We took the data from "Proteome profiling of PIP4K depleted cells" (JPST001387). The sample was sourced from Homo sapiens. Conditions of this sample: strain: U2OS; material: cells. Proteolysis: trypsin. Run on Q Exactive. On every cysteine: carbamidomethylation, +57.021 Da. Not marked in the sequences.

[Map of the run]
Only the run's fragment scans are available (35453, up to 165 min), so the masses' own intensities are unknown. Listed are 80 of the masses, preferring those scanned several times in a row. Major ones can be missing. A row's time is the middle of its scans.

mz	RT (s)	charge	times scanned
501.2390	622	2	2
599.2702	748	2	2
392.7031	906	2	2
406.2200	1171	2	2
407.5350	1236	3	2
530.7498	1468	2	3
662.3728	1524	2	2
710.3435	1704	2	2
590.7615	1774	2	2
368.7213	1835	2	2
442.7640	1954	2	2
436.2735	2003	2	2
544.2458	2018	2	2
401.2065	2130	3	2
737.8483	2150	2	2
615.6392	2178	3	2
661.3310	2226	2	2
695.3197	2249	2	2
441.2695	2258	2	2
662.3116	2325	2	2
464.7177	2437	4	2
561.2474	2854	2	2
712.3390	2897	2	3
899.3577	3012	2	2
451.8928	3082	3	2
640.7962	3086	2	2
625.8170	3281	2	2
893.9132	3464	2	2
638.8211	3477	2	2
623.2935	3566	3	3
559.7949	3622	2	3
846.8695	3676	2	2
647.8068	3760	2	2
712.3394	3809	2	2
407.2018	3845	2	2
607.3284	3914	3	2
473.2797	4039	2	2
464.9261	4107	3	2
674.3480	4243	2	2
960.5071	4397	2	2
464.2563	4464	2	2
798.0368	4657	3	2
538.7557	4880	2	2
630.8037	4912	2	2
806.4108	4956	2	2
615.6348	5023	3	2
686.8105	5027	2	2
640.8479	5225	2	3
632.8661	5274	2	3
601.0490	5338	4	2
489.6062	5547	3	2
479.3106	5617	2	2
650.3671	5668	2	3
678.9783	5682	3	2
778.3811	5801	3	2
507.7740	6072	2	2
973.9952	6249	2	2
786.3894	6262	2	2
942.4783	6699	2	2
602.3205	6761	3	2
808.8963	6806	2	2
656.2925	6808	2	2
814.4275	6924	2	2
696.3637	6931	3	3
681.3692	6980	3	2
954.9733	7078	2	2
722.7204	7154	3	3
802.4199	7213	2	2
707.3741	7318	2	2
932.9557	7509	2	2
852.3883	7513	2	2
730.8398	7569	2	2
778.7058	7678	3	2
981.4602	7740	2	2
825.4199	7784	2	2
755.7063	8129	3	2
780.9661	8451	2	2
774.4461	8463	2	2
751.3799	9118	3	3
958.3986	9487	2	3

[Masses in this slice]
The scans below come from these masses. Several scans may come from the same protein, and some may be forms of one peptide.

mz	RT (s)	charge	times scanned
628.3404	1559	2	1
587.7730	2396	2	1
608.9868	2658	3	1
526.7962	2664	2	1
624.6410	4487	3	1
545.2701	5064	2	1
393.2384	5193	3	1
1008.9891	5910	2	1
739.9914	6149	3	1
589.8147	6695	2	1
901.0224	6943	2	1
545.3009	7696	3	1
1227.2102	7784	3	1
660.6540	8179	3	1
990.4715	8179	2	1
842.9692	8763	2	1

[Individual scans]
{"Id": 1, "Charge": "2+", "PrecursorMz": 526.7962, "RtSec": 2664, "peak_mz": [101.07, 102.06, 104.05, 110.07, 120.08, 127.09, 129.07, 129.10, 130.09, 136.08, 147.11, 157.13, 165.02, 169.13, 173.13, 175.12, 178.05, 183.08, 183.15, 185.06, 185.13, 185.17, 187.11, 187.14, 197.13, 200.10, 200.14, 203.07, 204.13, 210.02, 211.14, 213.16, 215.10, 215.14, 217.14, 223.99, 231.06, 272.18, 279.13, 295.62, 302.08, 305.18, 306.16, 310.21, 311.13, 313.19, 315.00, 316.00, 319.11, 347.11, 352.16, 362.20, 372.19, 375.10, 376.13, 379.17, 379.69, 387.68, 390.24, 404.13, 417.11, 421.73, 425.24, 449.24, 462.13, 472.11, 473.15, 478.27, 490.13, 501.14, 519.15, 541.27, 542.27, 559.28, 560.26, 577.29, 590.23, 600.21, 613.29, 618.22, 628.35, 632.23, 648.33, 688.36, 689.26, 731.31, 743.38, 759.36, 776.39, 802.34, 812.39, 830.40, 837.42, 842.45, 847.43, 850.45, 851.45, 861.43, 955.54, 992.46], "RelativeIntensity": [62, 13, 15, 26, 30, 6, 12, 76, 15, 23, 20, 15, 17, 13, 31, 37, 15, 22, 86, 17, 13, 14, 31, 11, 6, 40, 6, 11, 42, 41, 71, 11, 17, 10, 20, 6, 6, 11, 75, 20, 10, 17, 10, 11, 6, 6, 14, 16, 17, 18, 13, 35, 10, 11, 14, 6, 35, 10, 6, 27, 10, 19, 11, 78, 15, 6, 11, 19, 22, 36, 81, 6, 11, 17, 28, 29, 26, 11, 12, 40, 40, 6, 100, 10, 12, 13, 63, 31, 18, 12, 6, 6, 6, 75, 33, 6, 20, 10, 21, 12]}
Marked peaks:
mz,ion
110.07,imm(H)
175.12,y1
183.15,a2
211.14,b2
310.21,b3
372.19,y6^2
390.24,y3
421.73,y7^2
425.24,b4
478.27,y8^2
628.35,y5
743.38,y6
842.45,y7
955.54,y8
Leading candidate: PLVDTHSKR (firm)
Protein: Vimentin (VIM, P08670)

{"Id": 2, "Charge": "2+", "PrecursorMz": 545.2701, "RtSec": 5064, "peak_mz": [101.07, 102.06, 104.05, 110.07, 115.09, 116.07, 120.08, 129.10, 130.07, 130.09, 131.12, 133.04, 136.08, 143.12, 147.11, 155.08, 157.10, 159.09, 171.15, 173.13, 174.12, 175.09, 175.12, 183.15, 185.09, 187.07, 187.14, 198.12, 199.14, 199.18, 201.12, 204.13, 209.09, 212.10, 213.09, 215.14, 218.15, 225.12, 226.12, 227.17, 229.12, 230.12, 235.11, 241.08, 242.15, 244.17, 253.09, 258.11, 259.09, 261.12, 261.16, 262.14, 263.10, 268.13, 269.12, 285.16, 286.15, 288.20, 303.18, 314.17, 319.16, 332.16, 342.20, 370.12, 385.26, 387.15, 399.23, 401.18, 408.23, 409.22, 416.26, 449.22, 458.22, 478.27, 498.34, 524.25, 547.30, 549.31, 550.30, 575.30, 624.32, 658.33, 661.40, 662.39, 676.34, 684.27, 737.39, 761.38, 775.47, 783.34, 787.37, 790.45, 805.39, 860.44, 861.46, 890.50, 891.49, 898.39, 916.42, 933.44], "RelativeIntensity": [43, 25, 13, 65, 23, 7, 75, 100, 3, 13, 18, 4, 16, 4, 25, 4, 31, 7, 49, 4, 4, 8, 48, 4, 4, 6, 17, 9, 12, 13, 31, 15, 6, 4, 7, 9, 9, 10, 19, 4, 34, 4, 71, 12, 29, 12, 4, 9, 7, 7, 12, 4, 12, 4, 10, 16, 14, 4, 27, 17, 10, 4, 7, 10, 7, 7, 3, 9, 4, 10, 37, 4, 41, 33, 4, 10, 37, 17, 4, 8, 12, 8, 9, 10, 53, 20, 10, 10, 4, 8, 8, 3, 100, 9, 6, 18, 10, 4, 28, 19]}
Marked peaks:
mz,ion
101.07,imm(Q)
102.06,imm(E)
104.05,imm(M)
129.10,a1
157.10,b1
175.12,y1
268.13,b2-NH3
285.16,b2
286.15,y2-NH3
303.18,y2
387.15,internal QEE
399.23,y3-NH3
416.26,y3
458.22,y7-H2O^2
547.30,y4
658.33,y5-H2O
676.34,y5
787.37,b6
805.39,y6
898.39,b7-NH3
916.42,y7-NH3
Leading candidate: (carb)-LQEEMLQR (good)
Protein: Vimentin (VIM, P08670)

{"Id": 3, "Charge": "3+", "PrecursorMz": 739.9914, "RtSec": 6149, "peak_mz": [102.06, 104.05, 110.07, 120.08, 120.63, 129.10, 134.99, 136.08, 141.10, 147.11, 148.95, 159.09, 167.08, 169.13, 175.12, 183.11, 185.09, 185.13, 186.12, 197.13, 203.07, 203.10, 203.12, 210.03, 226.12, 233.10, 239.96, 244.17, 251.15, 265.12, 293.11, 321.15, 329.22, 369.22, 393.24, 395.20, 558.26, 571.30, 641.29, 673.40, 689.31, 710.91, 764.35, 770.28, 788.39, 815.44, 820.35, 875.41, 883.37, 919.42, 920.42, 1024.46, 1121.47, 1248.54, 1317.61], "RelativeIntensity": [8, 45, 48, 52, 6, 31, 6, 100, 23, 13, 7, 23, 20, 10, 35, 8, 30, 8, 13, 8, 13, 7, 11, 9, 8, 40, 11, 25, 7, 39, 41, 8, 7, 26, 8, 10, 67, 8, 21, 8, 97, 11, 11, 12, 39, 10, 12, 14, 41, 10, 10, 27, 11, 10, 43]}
Marked peaks:
mz,ion
102.06,a1
104.05,imm(M)
110.07,imm(H)
136.08,imm(Y)
169.13,internal PV-CO
175.12,y1
197.13,internal PV
203.07,internal DS
233.10,a2
251.15,internal HI
321.15,y2-NH3
395.20,y3
558.26,y4
641.29,b12-H2O^2
689.31,y5
770.28,b7-H2O
788.39,y6
883.37,b8-H2O
919.42,y7
920.42,y16-NH3^2
1121.47,y9
1317.61,y11
Leading candidate: EMTDSSHIPVSDMVMYGYR (good)
Protein: Bifunctional polynucleotide phosphatase/kinase (PNKP, Q96T60)

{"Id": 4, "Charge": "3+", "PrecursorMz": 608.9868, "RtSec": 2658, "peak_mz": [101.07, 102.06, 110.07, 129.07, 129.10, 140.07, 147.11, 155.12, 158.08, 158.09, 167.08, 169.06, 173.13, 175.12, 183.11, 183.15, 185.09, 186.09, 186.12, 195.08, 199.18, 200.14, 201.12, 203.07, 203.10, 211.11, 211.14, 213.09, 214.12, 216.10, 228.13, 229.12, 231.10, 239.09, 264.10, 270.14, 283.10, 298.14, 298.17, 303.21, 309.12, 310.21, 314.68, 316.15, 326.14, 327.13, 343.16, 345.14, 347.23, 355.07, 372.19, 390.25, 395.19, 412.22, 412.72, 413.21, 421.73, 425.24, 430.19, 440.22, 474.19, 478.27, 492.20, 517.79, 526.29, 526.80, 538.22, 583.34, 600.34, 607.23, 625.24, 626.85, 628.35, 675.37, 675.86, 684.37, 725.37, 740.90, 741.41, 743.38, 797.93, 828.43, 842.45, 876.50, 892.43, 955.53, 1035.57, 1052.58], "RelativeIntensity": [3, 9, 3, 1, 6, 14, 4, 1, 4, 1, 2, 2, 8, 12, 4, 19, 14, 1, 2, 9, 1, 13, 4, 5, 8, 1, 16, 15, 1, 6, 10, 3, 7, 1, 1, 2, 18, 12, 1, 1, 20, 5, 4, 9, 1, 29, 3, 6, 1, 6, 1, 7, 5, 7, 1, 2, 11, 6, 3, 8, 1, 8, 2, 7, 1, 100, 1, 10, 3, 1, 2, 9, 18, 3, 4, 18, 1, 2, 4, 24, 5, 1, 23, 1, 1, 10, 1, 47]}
Against scan 1, this peptide measures about 772.36 Da heavier. The peaks in common include scan 1's y3, y5, y6, y6^2, y7, y7^2, y8 and y8^2.
Marked peaks:
mz,ion
102.06,a1
110.07,imm(H)
158.09,y1-NH3
173.13,internal SL-CO
175.12,y1
183.11,internal SL-H2O
183.15,internal LP-CO
200.14,internal NL-CO
201.12,internal SL
203.07,internal DS
203.10,a2
211.14,internal LP
213.09,b2-H2O
216.10,internal TN
228.13,internal NL
229.12,internal LD
231.10,b2
298.14,internal LDS-H2O
303.21,y2
310.21,internal PLV
314.68,y5^2
316.15,internal LDS
327.13,b3-H2O
343.16,internal NLD
345.14,b3
372.19,y6^2
390.25,y3
412.72,y7-H2O^2
413.21,y7-NH3^2
421.73,y7^2
425.24,internal PLVD
440.22,b4-H2O
478.27,y8^2
517.79,y9-H2O^2
526.29,internal PLVDT
526.80,y9^2
583.34,y10^2
626.85,y11^2
628.35,y5
675.37,y12-H2O^2
675.86,y12-NH3^2
684.37,y12^2
725.37,y6-H2O
740.90,y13^2
743.38,y6
797.93,y14^2
842.45,y7
955.53,y8
1035.57,y9-NH3
1052.58,y9
Leading candidate: ETNLDSLPLVDTHSKR (firm)
Protein: Vimentin (VIM, P08670)

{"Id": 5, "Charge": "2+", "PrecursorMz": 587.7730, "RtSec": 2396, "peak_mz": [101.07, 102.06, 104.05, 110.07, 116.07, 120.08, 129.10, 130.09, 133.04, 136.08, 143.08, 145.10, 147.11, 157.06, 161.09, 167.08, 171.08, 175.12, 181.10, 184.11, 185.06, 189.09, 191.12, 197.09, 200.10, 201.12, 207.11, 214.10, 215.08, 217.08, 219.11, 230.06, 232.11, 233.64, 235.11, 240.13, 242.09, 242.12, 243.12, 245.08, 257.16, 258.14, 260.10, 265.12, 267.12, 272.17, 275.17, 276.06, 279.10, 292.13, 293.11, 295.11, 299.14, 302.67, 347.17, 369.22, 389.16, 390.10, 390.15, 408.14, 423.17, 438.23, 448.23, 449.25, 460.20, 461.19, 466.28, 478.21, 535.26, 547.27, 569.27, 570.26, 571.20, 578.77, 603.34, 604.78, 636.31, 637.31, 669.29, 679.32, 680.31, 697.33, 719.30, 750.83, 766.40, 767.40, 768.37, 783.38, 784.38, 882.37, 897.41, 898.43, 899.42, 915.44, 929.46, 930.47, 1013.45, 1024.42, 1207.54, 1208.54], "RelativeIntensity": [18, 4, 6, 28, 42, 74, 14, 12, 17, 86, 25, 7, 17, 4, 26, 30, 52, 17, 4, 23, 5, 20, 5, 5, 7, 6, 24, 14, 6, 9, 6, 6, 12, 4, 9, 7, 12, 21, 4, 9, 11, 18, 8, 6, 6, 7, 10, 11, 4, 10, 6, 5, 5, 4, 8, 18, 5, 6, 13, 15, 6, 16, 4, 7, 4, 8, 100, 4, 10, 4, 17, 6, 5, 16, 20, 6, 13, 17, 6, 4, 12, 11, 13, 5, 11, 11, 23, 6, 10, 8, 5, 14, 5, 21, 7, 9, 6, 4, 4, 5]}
Marked peaks:
mz,ion
101.07,a1
104.05,imm(M)
120.08,imm(F)
129.10,y1-H2O
130.09,y1-NH3
136.08,imm(Y)
147.11,y1
232.11,a2
257.16,y2-H2O
258.14,y2-NH3
260.10,b2
275.17,y2
347.17,internal FAQ
389.16,b3-H2O
390.15,b3-NH3
423.17,internal QMY
438.23,y3
460.20,b4-H2O
461.19,b4-NH3
478.21,b4
569.27,y4
578.77,parent-H2O^2
680.31,y5-NH3
697.33,y5
719.30,b6-H2O
768.37,y6
882.37,b7-H2O
915.44,y7
Leading candidate: QMFAQMYQK (firm)
Protein: Annexin A7 (ANXA7, P20073)
Another precursor seems to contribute: STAYEDYYYHPPPR (3+, m/z 586.93): y1 175.12, b2 189.09, y2 272.17, y3 369.22, y4 466.28, y5 603.34, y6 766.40, y7 929.46

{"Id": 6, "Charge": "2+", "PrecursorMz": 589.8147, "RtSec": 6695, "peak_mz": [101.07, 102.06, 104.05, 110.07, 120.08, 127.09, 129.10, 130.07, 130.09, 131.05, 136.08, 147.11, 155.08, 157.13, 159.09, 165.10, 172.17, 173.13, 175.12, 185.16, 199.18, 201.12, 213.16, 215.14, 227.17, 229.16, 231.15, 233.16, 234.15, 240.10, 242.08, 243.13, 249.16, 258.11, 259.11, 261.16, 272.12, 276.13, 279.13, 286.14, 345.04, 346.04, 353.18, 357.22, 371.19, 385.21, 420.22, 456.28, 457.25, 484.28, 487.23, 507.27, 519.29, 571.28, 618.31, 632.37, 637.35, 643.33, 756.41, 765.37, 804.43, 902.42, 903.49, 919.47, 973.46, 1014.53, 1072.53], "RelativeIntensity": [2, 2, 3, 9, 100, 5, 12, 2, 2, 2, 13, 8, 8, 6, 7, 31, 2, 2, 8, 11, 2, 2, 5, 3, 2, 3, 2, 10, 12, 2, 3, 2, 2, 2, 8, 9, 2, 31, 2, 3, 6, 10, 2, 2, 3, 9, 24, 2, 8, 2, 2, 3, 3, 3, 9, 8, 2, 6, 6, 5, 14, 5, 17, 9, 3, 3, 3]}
Marked peaks:
mz,ion
101.07,imm(Q)
120.08,imm(F)
129.10,y1-H2O
130.09,y1-NH3
147.11,y1
159.09,imm(W)
185.16,internal LV-CO
213.16,internal LV
234.15,y2
259.11,b2-NH3
272.12,internal VGD
276.13,b2
286.14,internal GDL
385.21,internal VGDL
420.22,y3
507.27,y9-H2O^2
519.29,y4
632.37,y5
804.43,y7
903.49,y8
1014.53,y9-NH3
Leading candidate: FQVGDLVWSK (firm)
Protein: Histone-lysine N-methyltransferase NSD3 (NSD3, Q9BZ95)

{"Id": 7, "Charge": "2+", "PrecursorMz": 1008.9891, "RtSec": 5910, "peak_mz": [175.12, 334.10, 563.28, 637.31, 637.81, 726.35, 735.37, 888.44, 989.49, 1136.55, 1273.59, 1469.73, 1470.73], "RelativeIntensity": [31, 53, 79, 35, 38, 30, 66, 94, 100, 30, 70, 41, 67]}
Marked peaks:
mz,ion
175.12,y1
334.10,b3
563.28,y5
637.31,y11^2
726.35,b7-H2O
735.37,y13^2
888.44,y8
989.49,y9
1136.55,y10
1273.59,y11
1469.73,y13
1470.73,y13 isotope
Leading candidate: MSDLTPVHFTPLDSSVDR (good)
Protein: Nitric oxide synthase-interacting protein (NOSIP, Q9Y314)

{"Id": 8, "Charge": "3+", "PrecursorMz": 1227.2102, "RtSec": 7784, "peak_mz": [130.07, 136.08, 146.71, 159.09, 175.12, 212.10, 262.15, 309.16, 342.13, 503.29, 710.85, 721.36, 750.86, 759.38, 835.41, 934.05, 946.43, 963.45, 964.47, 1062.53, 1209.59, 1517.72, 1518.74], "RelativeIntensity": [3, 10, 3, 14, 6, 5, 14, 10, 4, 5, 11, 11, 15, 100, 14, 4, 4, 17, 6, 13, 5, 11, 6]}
Marked peaks:
mz,ion
136.08,imm(Y)
159.09,imm(W)
175.12,y1
212.10,internal PN
262.15,y2
309.16,y5-NH3^2
342.13,internal DEP
503.29,y4
710.85,y12^2
721.36,y6
750.86,y13-NH3^2
759.38,y13^2
835.41,y7
946.43,y8-NH3
963.45,y8
1062.53,y9
1209.59,y10
Leading candidate: GGYYYYHNLETQEGGWDEPPNFVQNSMQLSR (good)
Protein: Ras GTPase-activating-like protein IQGAP1 (IQGAP1, P46940)

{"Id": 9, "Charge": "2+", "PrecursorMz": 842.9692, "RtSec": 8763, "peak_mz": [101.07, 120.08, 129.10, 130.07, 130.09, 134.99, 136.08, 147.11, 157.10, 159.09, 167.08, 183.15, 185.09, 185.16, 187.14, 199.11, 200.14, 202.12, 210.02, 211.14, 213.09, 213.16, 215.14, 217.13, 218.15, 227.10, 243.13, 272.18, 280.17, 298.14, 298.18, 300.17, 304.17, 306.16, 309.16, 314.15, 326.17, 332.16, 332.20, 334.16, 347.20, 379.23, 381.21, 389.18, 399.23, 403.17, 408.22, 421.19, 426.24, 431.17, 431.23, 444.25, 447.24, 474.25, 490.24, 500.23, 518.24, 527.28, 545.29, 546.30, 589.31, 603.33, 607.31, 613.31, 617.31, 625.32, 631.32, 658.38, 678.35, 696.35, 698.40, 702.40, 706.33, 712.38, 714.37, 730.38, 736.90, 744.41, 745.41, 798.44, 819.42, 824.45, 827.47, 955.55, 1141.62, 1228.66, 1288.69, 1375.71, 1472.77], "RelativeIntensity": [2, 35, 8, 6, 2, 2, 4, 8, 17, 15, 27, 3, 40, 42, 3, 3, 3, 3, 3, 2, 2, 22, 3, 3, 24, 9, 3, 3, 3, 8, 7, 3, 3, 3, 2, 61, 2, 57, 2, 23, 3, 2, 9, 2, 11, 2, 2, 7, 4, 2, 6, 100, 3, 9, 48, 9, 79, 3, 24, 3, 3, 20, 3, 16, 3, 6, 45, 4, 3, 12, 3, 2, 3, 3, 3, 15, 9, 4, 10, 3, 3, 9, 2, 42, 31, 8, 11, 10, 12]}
Marked peaks:
mz,ion
120.08,imm(F)
129.10,y1-H2O
130.09,y1-NH3
147.11,y1
159.09,imm(W)
185.16,a2
200.14,y2-H2O
213.16,b2
218.15,y2
280.17,internal LPS-H2O
298.14,internal PEA
298.18,internal LPS
314.15,internal PSF-H2O
332.16,internal PSF
347.20,y3
379.23,b4-H2O
399.23,internal PSLT
421.19,internal SFW
426.24,y4-H2O
444.25,y4
447.24,internal FWI
518.24,internal PSFW
527.28,y5-H2O
545.29,y5
625.32,internal PSLTPE
631.32,internal PSFWI
658.38,y6
712.38,b6-H2O
730.38,b6
736.90,y13^2
745.41,y7
824.45,y8-H2O
955.55,y9
1141.62,y10
1288.69,y11
1375.71,y12
1472.77,y13
Leading candidate: VLPSFWIPSLTPEAK (firm)
Protein: Nitric oxide synthase-interacting protein (NOSIP, Q9Y314)

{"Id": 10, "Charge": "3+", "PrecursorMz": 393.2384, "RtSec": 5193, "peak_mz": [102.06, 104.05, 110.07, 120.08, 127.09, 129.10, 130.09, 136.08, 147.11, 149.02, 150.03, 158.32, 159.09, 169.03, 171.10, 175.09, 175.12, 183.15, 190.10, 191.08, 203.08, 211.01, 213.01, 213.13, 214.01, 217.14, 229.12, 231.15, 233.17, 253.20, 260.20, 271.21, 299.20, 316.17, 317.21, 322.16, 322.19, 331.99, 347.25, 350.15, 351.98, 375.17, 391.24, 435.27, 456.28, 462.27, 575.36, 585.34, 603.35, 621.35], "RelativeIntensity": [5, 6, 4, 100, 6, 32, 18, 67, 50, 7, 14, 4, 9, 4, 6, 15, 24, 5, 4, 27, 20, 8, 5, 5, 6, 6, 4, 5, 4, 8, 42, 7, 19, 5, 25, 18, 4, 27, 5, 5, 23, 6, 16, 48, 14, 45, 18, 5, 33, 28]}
Marked peaks:
mz,ion
102.06,imm(E)
104.05,imm(M)
120.08,imm(F)
129.10,y1-H2O
130.09,y1-NH3
147.11,y1
260.20,y2
316.17,internal LAM
391.24,y3
456.28,b4
462.27,y4
575.36,y5
585.34,b5-H2O
603.35,b5
Leading candidate: KVVEFLAMLK (firm)
Protein: Melanoma-associated antigen C1 (MAGEC1, O60732)

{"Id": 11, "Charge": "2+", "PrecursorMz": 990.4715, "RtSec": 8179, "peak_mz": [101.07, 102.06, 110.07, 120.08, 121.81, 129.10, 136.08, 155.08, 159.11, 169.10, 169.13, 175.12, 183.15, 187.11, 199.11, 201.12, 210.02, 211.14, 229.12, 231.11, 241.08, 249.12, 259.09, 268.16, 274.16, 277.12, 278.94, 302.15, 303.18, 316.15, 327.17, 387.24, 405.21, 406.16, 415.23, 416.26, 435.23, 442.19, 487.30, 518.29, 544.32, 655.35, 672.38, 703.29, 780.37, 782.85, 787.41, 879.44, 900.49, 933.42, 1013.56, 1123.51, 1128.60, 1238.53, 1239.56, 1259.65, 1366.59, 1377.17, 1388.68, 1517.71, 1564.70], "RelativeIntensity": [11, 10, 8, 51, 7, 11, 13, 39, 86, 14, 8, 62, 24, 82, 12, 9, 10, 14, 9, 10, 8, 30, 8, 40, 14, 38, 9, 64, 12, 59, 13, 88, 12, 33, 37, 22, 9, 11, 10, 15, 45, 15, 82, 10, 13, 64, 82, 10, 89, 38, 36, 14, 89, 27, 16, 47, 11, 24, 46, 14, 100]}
Marked peaks:
mz,ion
101.07,imm(Q)
102.06,imm(E)
120.08,imm(F)
159.11,a2
169.10,b2-H2O
175.12,y1
187.11,b2
201.12,internal VE-CO
229.12,internal VE
249.12,internal EF-CO
277.12,internal EF
303.18,y2
316.15,b3
406.16,internal EFE
416.26,y3
487.30,y4
544.32,y5
655.35,y6-NH3
672.38,y6
703.29,b6-H2O
787.41,y7
900.49,y8
1013.56,y9
1128.60,y10
1259.65,y11
1388.68,y12
1517.71,y13
1564.70,b14
Leading candidate: SVEFEEMDILDQGALQR (firm)
Protein: UDP-glucose 4-epimerase (GALE, Q14376)

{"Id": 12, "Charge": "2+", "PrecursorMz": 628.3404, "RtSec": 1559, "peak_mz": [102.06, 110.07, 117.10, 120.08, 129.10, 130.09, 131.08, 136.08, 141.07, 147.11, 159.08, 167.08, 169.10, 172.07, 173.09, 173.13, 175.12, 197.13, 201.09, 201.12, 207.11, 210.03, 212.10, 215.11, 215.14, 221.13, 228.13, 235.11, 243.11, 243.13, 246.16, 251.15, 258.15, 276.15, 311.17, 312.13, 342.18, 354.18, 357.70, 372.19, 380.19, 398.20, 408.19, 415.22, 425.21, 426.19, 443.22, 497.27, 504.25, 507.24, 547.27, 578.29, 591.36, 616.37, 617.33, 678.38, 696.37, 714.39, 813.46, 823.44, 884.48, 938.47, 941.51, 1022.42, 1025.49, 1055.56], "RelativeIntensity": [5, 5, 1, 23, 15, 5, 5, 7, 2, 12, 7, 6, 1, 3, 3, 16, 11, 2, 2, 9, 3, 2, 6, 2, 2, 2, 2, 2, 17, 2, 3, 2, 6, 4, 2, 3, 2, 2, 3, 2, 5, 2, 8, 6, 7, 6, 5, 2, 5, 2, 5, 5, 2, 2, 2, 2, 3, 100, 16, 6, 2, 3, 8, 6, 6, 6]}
Marked peaks:
mz,ion
172.07,internal NG
173.13,a2
175.12,y1
197.13,internal VP
201.12,b2
228.13,internal LN
243.11,internal NGA
246.16,y2
258.15,internal LGS
342.18,internal NGAV
354.18,b4-H2O
357.70,y7^2
372.19,b4
425.21,b5-H2O
426.19,b5-NH3
443.22,b5
504.25,y5
617.33,y6
696.37,y7-H2O
714.39,y7
813.46,y8
884.48,y9
941.51,y10
1055.56,y11
Leading candidate: SLNGAVPLGSNAR (firm)
Protein: Activity-dependent neuroprotector homeobox protein (ADNP, Q9H2P0)

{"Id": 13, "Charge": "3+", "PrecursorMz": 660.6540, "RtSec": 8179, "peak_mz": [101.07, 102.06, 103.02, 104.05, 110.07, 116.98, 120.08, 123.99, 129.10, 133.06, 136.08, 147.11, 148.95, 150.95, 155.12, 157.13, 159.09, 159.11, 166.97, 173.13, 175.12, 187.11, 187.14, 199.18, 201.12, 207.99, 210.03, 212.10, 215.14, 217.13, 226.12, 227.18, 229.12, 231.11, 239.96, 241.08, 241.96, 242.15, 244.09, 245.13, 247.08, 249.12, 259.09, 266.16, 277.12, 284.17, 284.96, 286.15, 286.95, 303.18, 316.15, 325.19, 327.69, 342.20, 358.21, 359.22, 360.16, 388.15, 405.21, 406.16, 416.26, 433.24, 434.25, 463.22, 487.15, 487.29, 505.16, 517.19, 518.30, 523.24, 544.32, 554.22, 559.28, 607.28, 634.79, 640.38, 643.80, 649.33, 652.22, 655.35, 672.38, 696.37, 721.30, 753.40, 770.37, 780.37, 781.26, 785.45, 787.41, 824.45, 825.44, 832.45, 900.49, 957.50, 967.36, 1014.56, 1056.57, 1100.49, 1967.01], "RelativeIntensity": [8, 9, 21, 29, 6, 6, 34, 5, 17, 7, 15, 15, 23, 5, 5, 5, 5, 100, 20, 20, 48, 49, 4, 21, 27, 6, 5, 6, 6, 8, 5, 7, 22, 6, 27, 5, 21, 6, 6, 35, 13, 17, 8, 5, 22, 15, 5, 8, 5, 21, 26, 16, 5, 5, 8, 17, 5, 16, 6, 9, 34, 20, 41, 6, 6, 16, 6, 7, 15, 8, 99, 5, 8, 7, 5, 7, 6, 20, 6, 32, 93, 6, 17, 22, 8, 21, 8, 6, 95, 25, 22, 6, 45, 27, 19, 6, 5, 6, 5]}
The same neutral mass as scan 11, at another charge and at about the same time. Recurring here: that scan's y1, y2, y3, y4, y5, y6, y7 and y8.
Marked peaks:
mz,ion
101.07,imm(Q)
102.06,imm(E)
104.05,imm(M)
120.08,imm(F)
159.11,a2
175.12,y1
187.11,b2
199.18,internal IL-CO
201.12,internal VE-CO
227.18,internal IL
229.12,internal VE
241.08,internal EE-H2O
242.15,internal LQ
244.09,internal DQ
247.08,internal MD
249.12,internal EF-CO
259.09,internal EE
277.12,internal EF
286.15,y2-NH3
303.18,y2
316.15,b3
342.20,internal DIL
388.15,internal EFE-H2O
406.16,internal EFE
416.26,y3
463.22,b4
487.29,y4
544.32,y5
655.35,y6-NH3
672.38,y6
721.30,b6
770.37,y7-NH3
787.41,y7
900.49,y8
Leading candidate: SVEFEEMDILDQGALQR (firm)
Protein: UDP-glucose 4-epimerase (GALE, Q14376)

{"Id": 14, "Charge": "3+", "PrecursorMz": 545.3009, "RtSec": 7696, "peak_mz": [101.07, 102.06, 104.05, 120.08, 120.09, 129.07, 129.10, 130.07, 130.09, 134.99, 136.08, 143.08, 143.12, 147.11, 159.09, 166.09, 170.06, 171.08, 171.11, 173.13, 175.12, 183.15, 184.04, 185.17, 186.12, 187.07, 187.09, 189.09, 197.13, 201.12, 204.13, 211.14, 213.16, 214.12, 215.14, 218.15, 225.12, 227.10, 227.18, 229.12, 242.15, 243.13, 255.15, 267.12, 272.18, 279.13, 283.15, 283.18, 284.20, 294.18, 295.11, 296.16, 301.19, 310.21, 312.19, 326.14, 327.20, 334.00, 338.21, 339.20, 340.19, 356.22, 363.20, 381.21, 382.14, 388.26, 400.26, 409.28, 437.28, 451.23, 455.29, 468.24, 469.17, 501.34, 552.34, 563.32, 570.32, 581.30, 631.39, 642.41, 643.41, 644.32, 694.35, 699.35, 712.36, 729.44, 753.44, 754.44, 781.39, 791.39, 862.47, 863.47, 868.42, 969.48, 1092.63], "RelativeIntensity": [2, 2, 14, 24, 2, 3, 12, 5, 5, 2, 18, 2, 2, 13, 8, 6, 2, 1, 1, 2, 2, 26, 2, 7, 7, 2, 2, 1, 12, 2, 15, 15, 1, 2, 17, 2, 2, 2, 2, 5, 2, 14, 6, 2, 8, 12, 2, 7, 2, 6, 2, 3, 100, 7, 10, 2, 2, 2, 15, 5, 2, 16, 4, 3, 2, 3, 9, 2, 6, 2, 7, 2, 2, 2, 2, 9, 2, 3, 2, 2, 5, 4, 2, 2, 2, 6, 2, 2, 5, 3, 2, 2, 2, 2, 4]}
Marked peaks:
mz,ion
102.06,a1
104.05,imm(M)
129.10,y1-H2O
130.09,y1-NH3
136.08,imm(Y)
147.11,y1
171.08,internal TS-H2O
183.15,internal PL-CO
185.17,internal LV-CO
186.12,y2-H2O
189.09,internal TS
197.13,internal VP
204.13,y2
211.14,internal PL
213.16,internal LV
215.14,a2
225.12,b2-H2O
227.18,internal LL
243.13,b2
267.12,internal MY-CO
283.18,y3-H2O
294.18,internal PLT-H2O
295.11,internal MY
301.19,y3
310.21,internal LVP
312.19,internal PLT
338.21,b3-H2O
356.22,b3
382.14,internal SMY
400.26,y4
437.28,b4-H2O
455.29,b4
469.17,internal SSMY
552.34,b5
563.32,y5
581.30,y11-H2O^2
694.35,y6
781.39,y7
868.42,y8
969.48,y9
Leading candidate: ELLVPLTSSMYVPGK (firm)
Protein: Prefoldin subunit 5 (PFDN5, Q99471)

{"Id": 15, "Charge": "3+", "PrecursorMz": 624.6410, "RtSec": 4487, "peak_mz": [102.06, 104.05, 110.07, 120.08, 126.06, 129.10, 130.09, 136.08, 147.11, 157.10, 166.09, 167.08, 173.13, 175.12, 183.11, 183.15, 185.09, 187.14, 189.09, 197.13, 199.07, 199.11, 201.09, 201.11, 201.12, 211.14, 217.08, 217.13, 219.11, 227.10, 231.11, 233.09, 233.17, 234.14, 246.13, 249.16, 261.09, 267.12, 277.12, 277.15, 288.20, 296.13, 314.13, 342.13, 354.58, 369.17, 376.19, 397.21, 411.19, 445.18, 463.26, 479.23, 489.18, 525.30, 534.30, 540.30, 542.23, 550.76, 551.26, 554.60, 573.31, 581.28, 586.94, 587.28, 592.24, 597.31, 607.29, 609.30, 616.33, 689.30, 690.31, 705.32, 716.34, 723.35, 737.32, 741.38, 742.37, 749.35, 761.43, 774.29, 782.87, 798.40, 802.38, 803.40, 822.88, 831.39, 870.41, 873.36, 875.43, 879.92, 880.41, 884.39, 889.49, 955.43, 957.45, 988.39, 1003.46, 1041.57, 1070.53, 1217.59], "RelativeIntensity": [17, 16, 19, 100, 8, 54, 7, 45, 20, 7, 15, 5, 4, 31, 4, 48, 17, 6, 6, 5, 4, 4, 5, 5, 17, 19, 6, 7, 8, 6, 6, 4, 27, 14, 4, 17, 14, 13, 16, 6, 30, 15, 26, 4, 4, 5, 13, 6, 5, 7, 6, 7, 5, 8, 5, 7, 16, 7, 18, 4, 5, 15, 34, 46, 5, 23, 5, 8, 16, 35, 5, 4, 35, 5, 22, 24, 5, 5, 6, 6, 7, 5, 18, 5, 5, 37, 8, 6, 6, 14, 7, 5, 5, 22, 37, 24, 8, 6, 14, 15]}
Marked peaks:
mz,ion
102.06,imm(E)
104.05,imm(M)
120.08,imm(F)
129.10,y1-H2O
130.09,y1-NH3
136.08,imm(Y)
147.11,y1
183.15,a2
199.11,y3^2
211.14,b2
234.14,y2
296.13,internal PSE-H2O
314.13,internal PSE
397.21,y3
411.19,internal PPSE
445.18,internal PSEM
479.23,y8^2
525.30,y4
542.23,internal PPSEM
554.60,y14^3
586.94,y15^3
587.28,y15^3 isotope
592.24,internal PSEMF
609.30,y10^2
689.30,internal PPSEMF
705.32,internal PSEMFL
741.38,y6
782.87,y13^2
802.38,b7
822.88,y14-NH3^2
831.39,y14^2
870.41,y7
879.92,y15^2
957.45,y8
1070.53,y9
1217.59,y10
Leading candidate: IPPSEMFLSETDKYSK (firm)
Protein: Cysteine--tRNA ligase, cytoplasmic (CARS1, P49589)

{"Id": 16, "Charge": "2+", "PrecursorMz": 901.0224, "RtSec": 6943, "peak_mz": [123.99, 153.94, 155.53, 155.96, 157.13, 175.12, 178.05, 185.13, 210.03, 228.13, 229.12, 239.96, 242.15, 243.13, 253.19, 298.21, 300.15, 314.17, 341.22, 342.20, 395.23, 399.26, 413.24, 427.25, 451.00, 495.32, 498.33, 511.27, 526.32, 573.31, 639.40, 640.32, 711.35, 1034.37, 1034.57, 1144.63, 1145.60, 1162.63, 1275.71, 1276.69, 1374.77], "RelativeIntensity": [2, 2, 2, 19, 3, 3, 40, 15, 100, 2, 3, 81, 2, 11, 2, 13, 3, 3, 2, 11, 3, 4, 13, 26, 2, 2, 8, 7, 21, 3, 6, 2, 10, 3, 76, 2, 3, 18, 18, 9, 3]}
Marked peaks:
mz,ion
157.13,a2
175.12,y1
185.13,b2
229.12,internal EV
242.15,internal LQ
243.13,internal IE
298.21,b3
314.17,internal IAE
341.22,internal VLQ
342.20,internal IEV
399.26,a4
427.25,b4
498.33,a5
511.27,y4
526.32,b5
639.40,b6
640.32,y5
711.35,y6
1034.57,y9
1145.60,y10-NH3
1162.63,y10
1275.71,y11
1374.77,y12
Leading candidate: ALIEVLQPLIAEHQAR (firm)
Protein: Tryptophan--tRNA ligase, cytoplasmic (WARS1, P23381)

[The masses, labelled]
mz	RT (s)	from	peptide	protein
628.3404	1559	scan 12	SLNGAVPLGSNAR	ADNP
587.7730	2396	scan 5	QMFAQMYQK	ANXA7
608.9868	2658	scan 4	ETNLDSLPLVDTHSKR	VIM
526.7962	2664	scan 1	PLVDTHSKR	VIM
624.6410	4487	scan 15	IPPSEMFLSETDKYSK	CARS1
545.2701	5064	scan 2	(carb)-LQEEMLQR	VIM
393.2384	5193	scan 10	KVVEFLAMLK	MAGEC1
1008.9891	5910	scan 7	MSDLTPVHFTPLDSSVDR	NOSIP
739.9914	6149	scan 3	EMTDSSHIPVSDMVMYGYR	PNKP
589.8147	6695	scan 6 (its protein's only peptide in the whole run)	FQVGDLVWSK	NSD3 (rests on one peptide)
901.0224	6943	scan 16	ALIEVLQPLIAEHQAR	WARS1
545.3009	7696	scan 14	ELLVPLTSSMYVPGK	PFDN5
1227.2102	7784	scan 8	GGYYYYHNLETQEGGWDEPPNFVQNSMQLSR	IQGAP1
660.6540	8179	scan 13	SVEFEEMDILDQGALQR	GALE
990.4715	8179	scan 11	SVEFEEMDILDQGALQR	GALE
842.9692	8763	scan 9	VLPSFWIPSLTPEAK	NOSIP

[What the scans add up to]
- Scans 1, 2 and 4: 3 peptides of Vimentin (VIM, P08670). These scans cover residues 189-196 and 425-440 of its 466 residues.
- Scans 7 and 9: 2 peptides of Nitric oxide synthase-interacting protein (NOSIP, Q9Y314). These scans cover residues 158-172 and 194-211 of its 301 residues.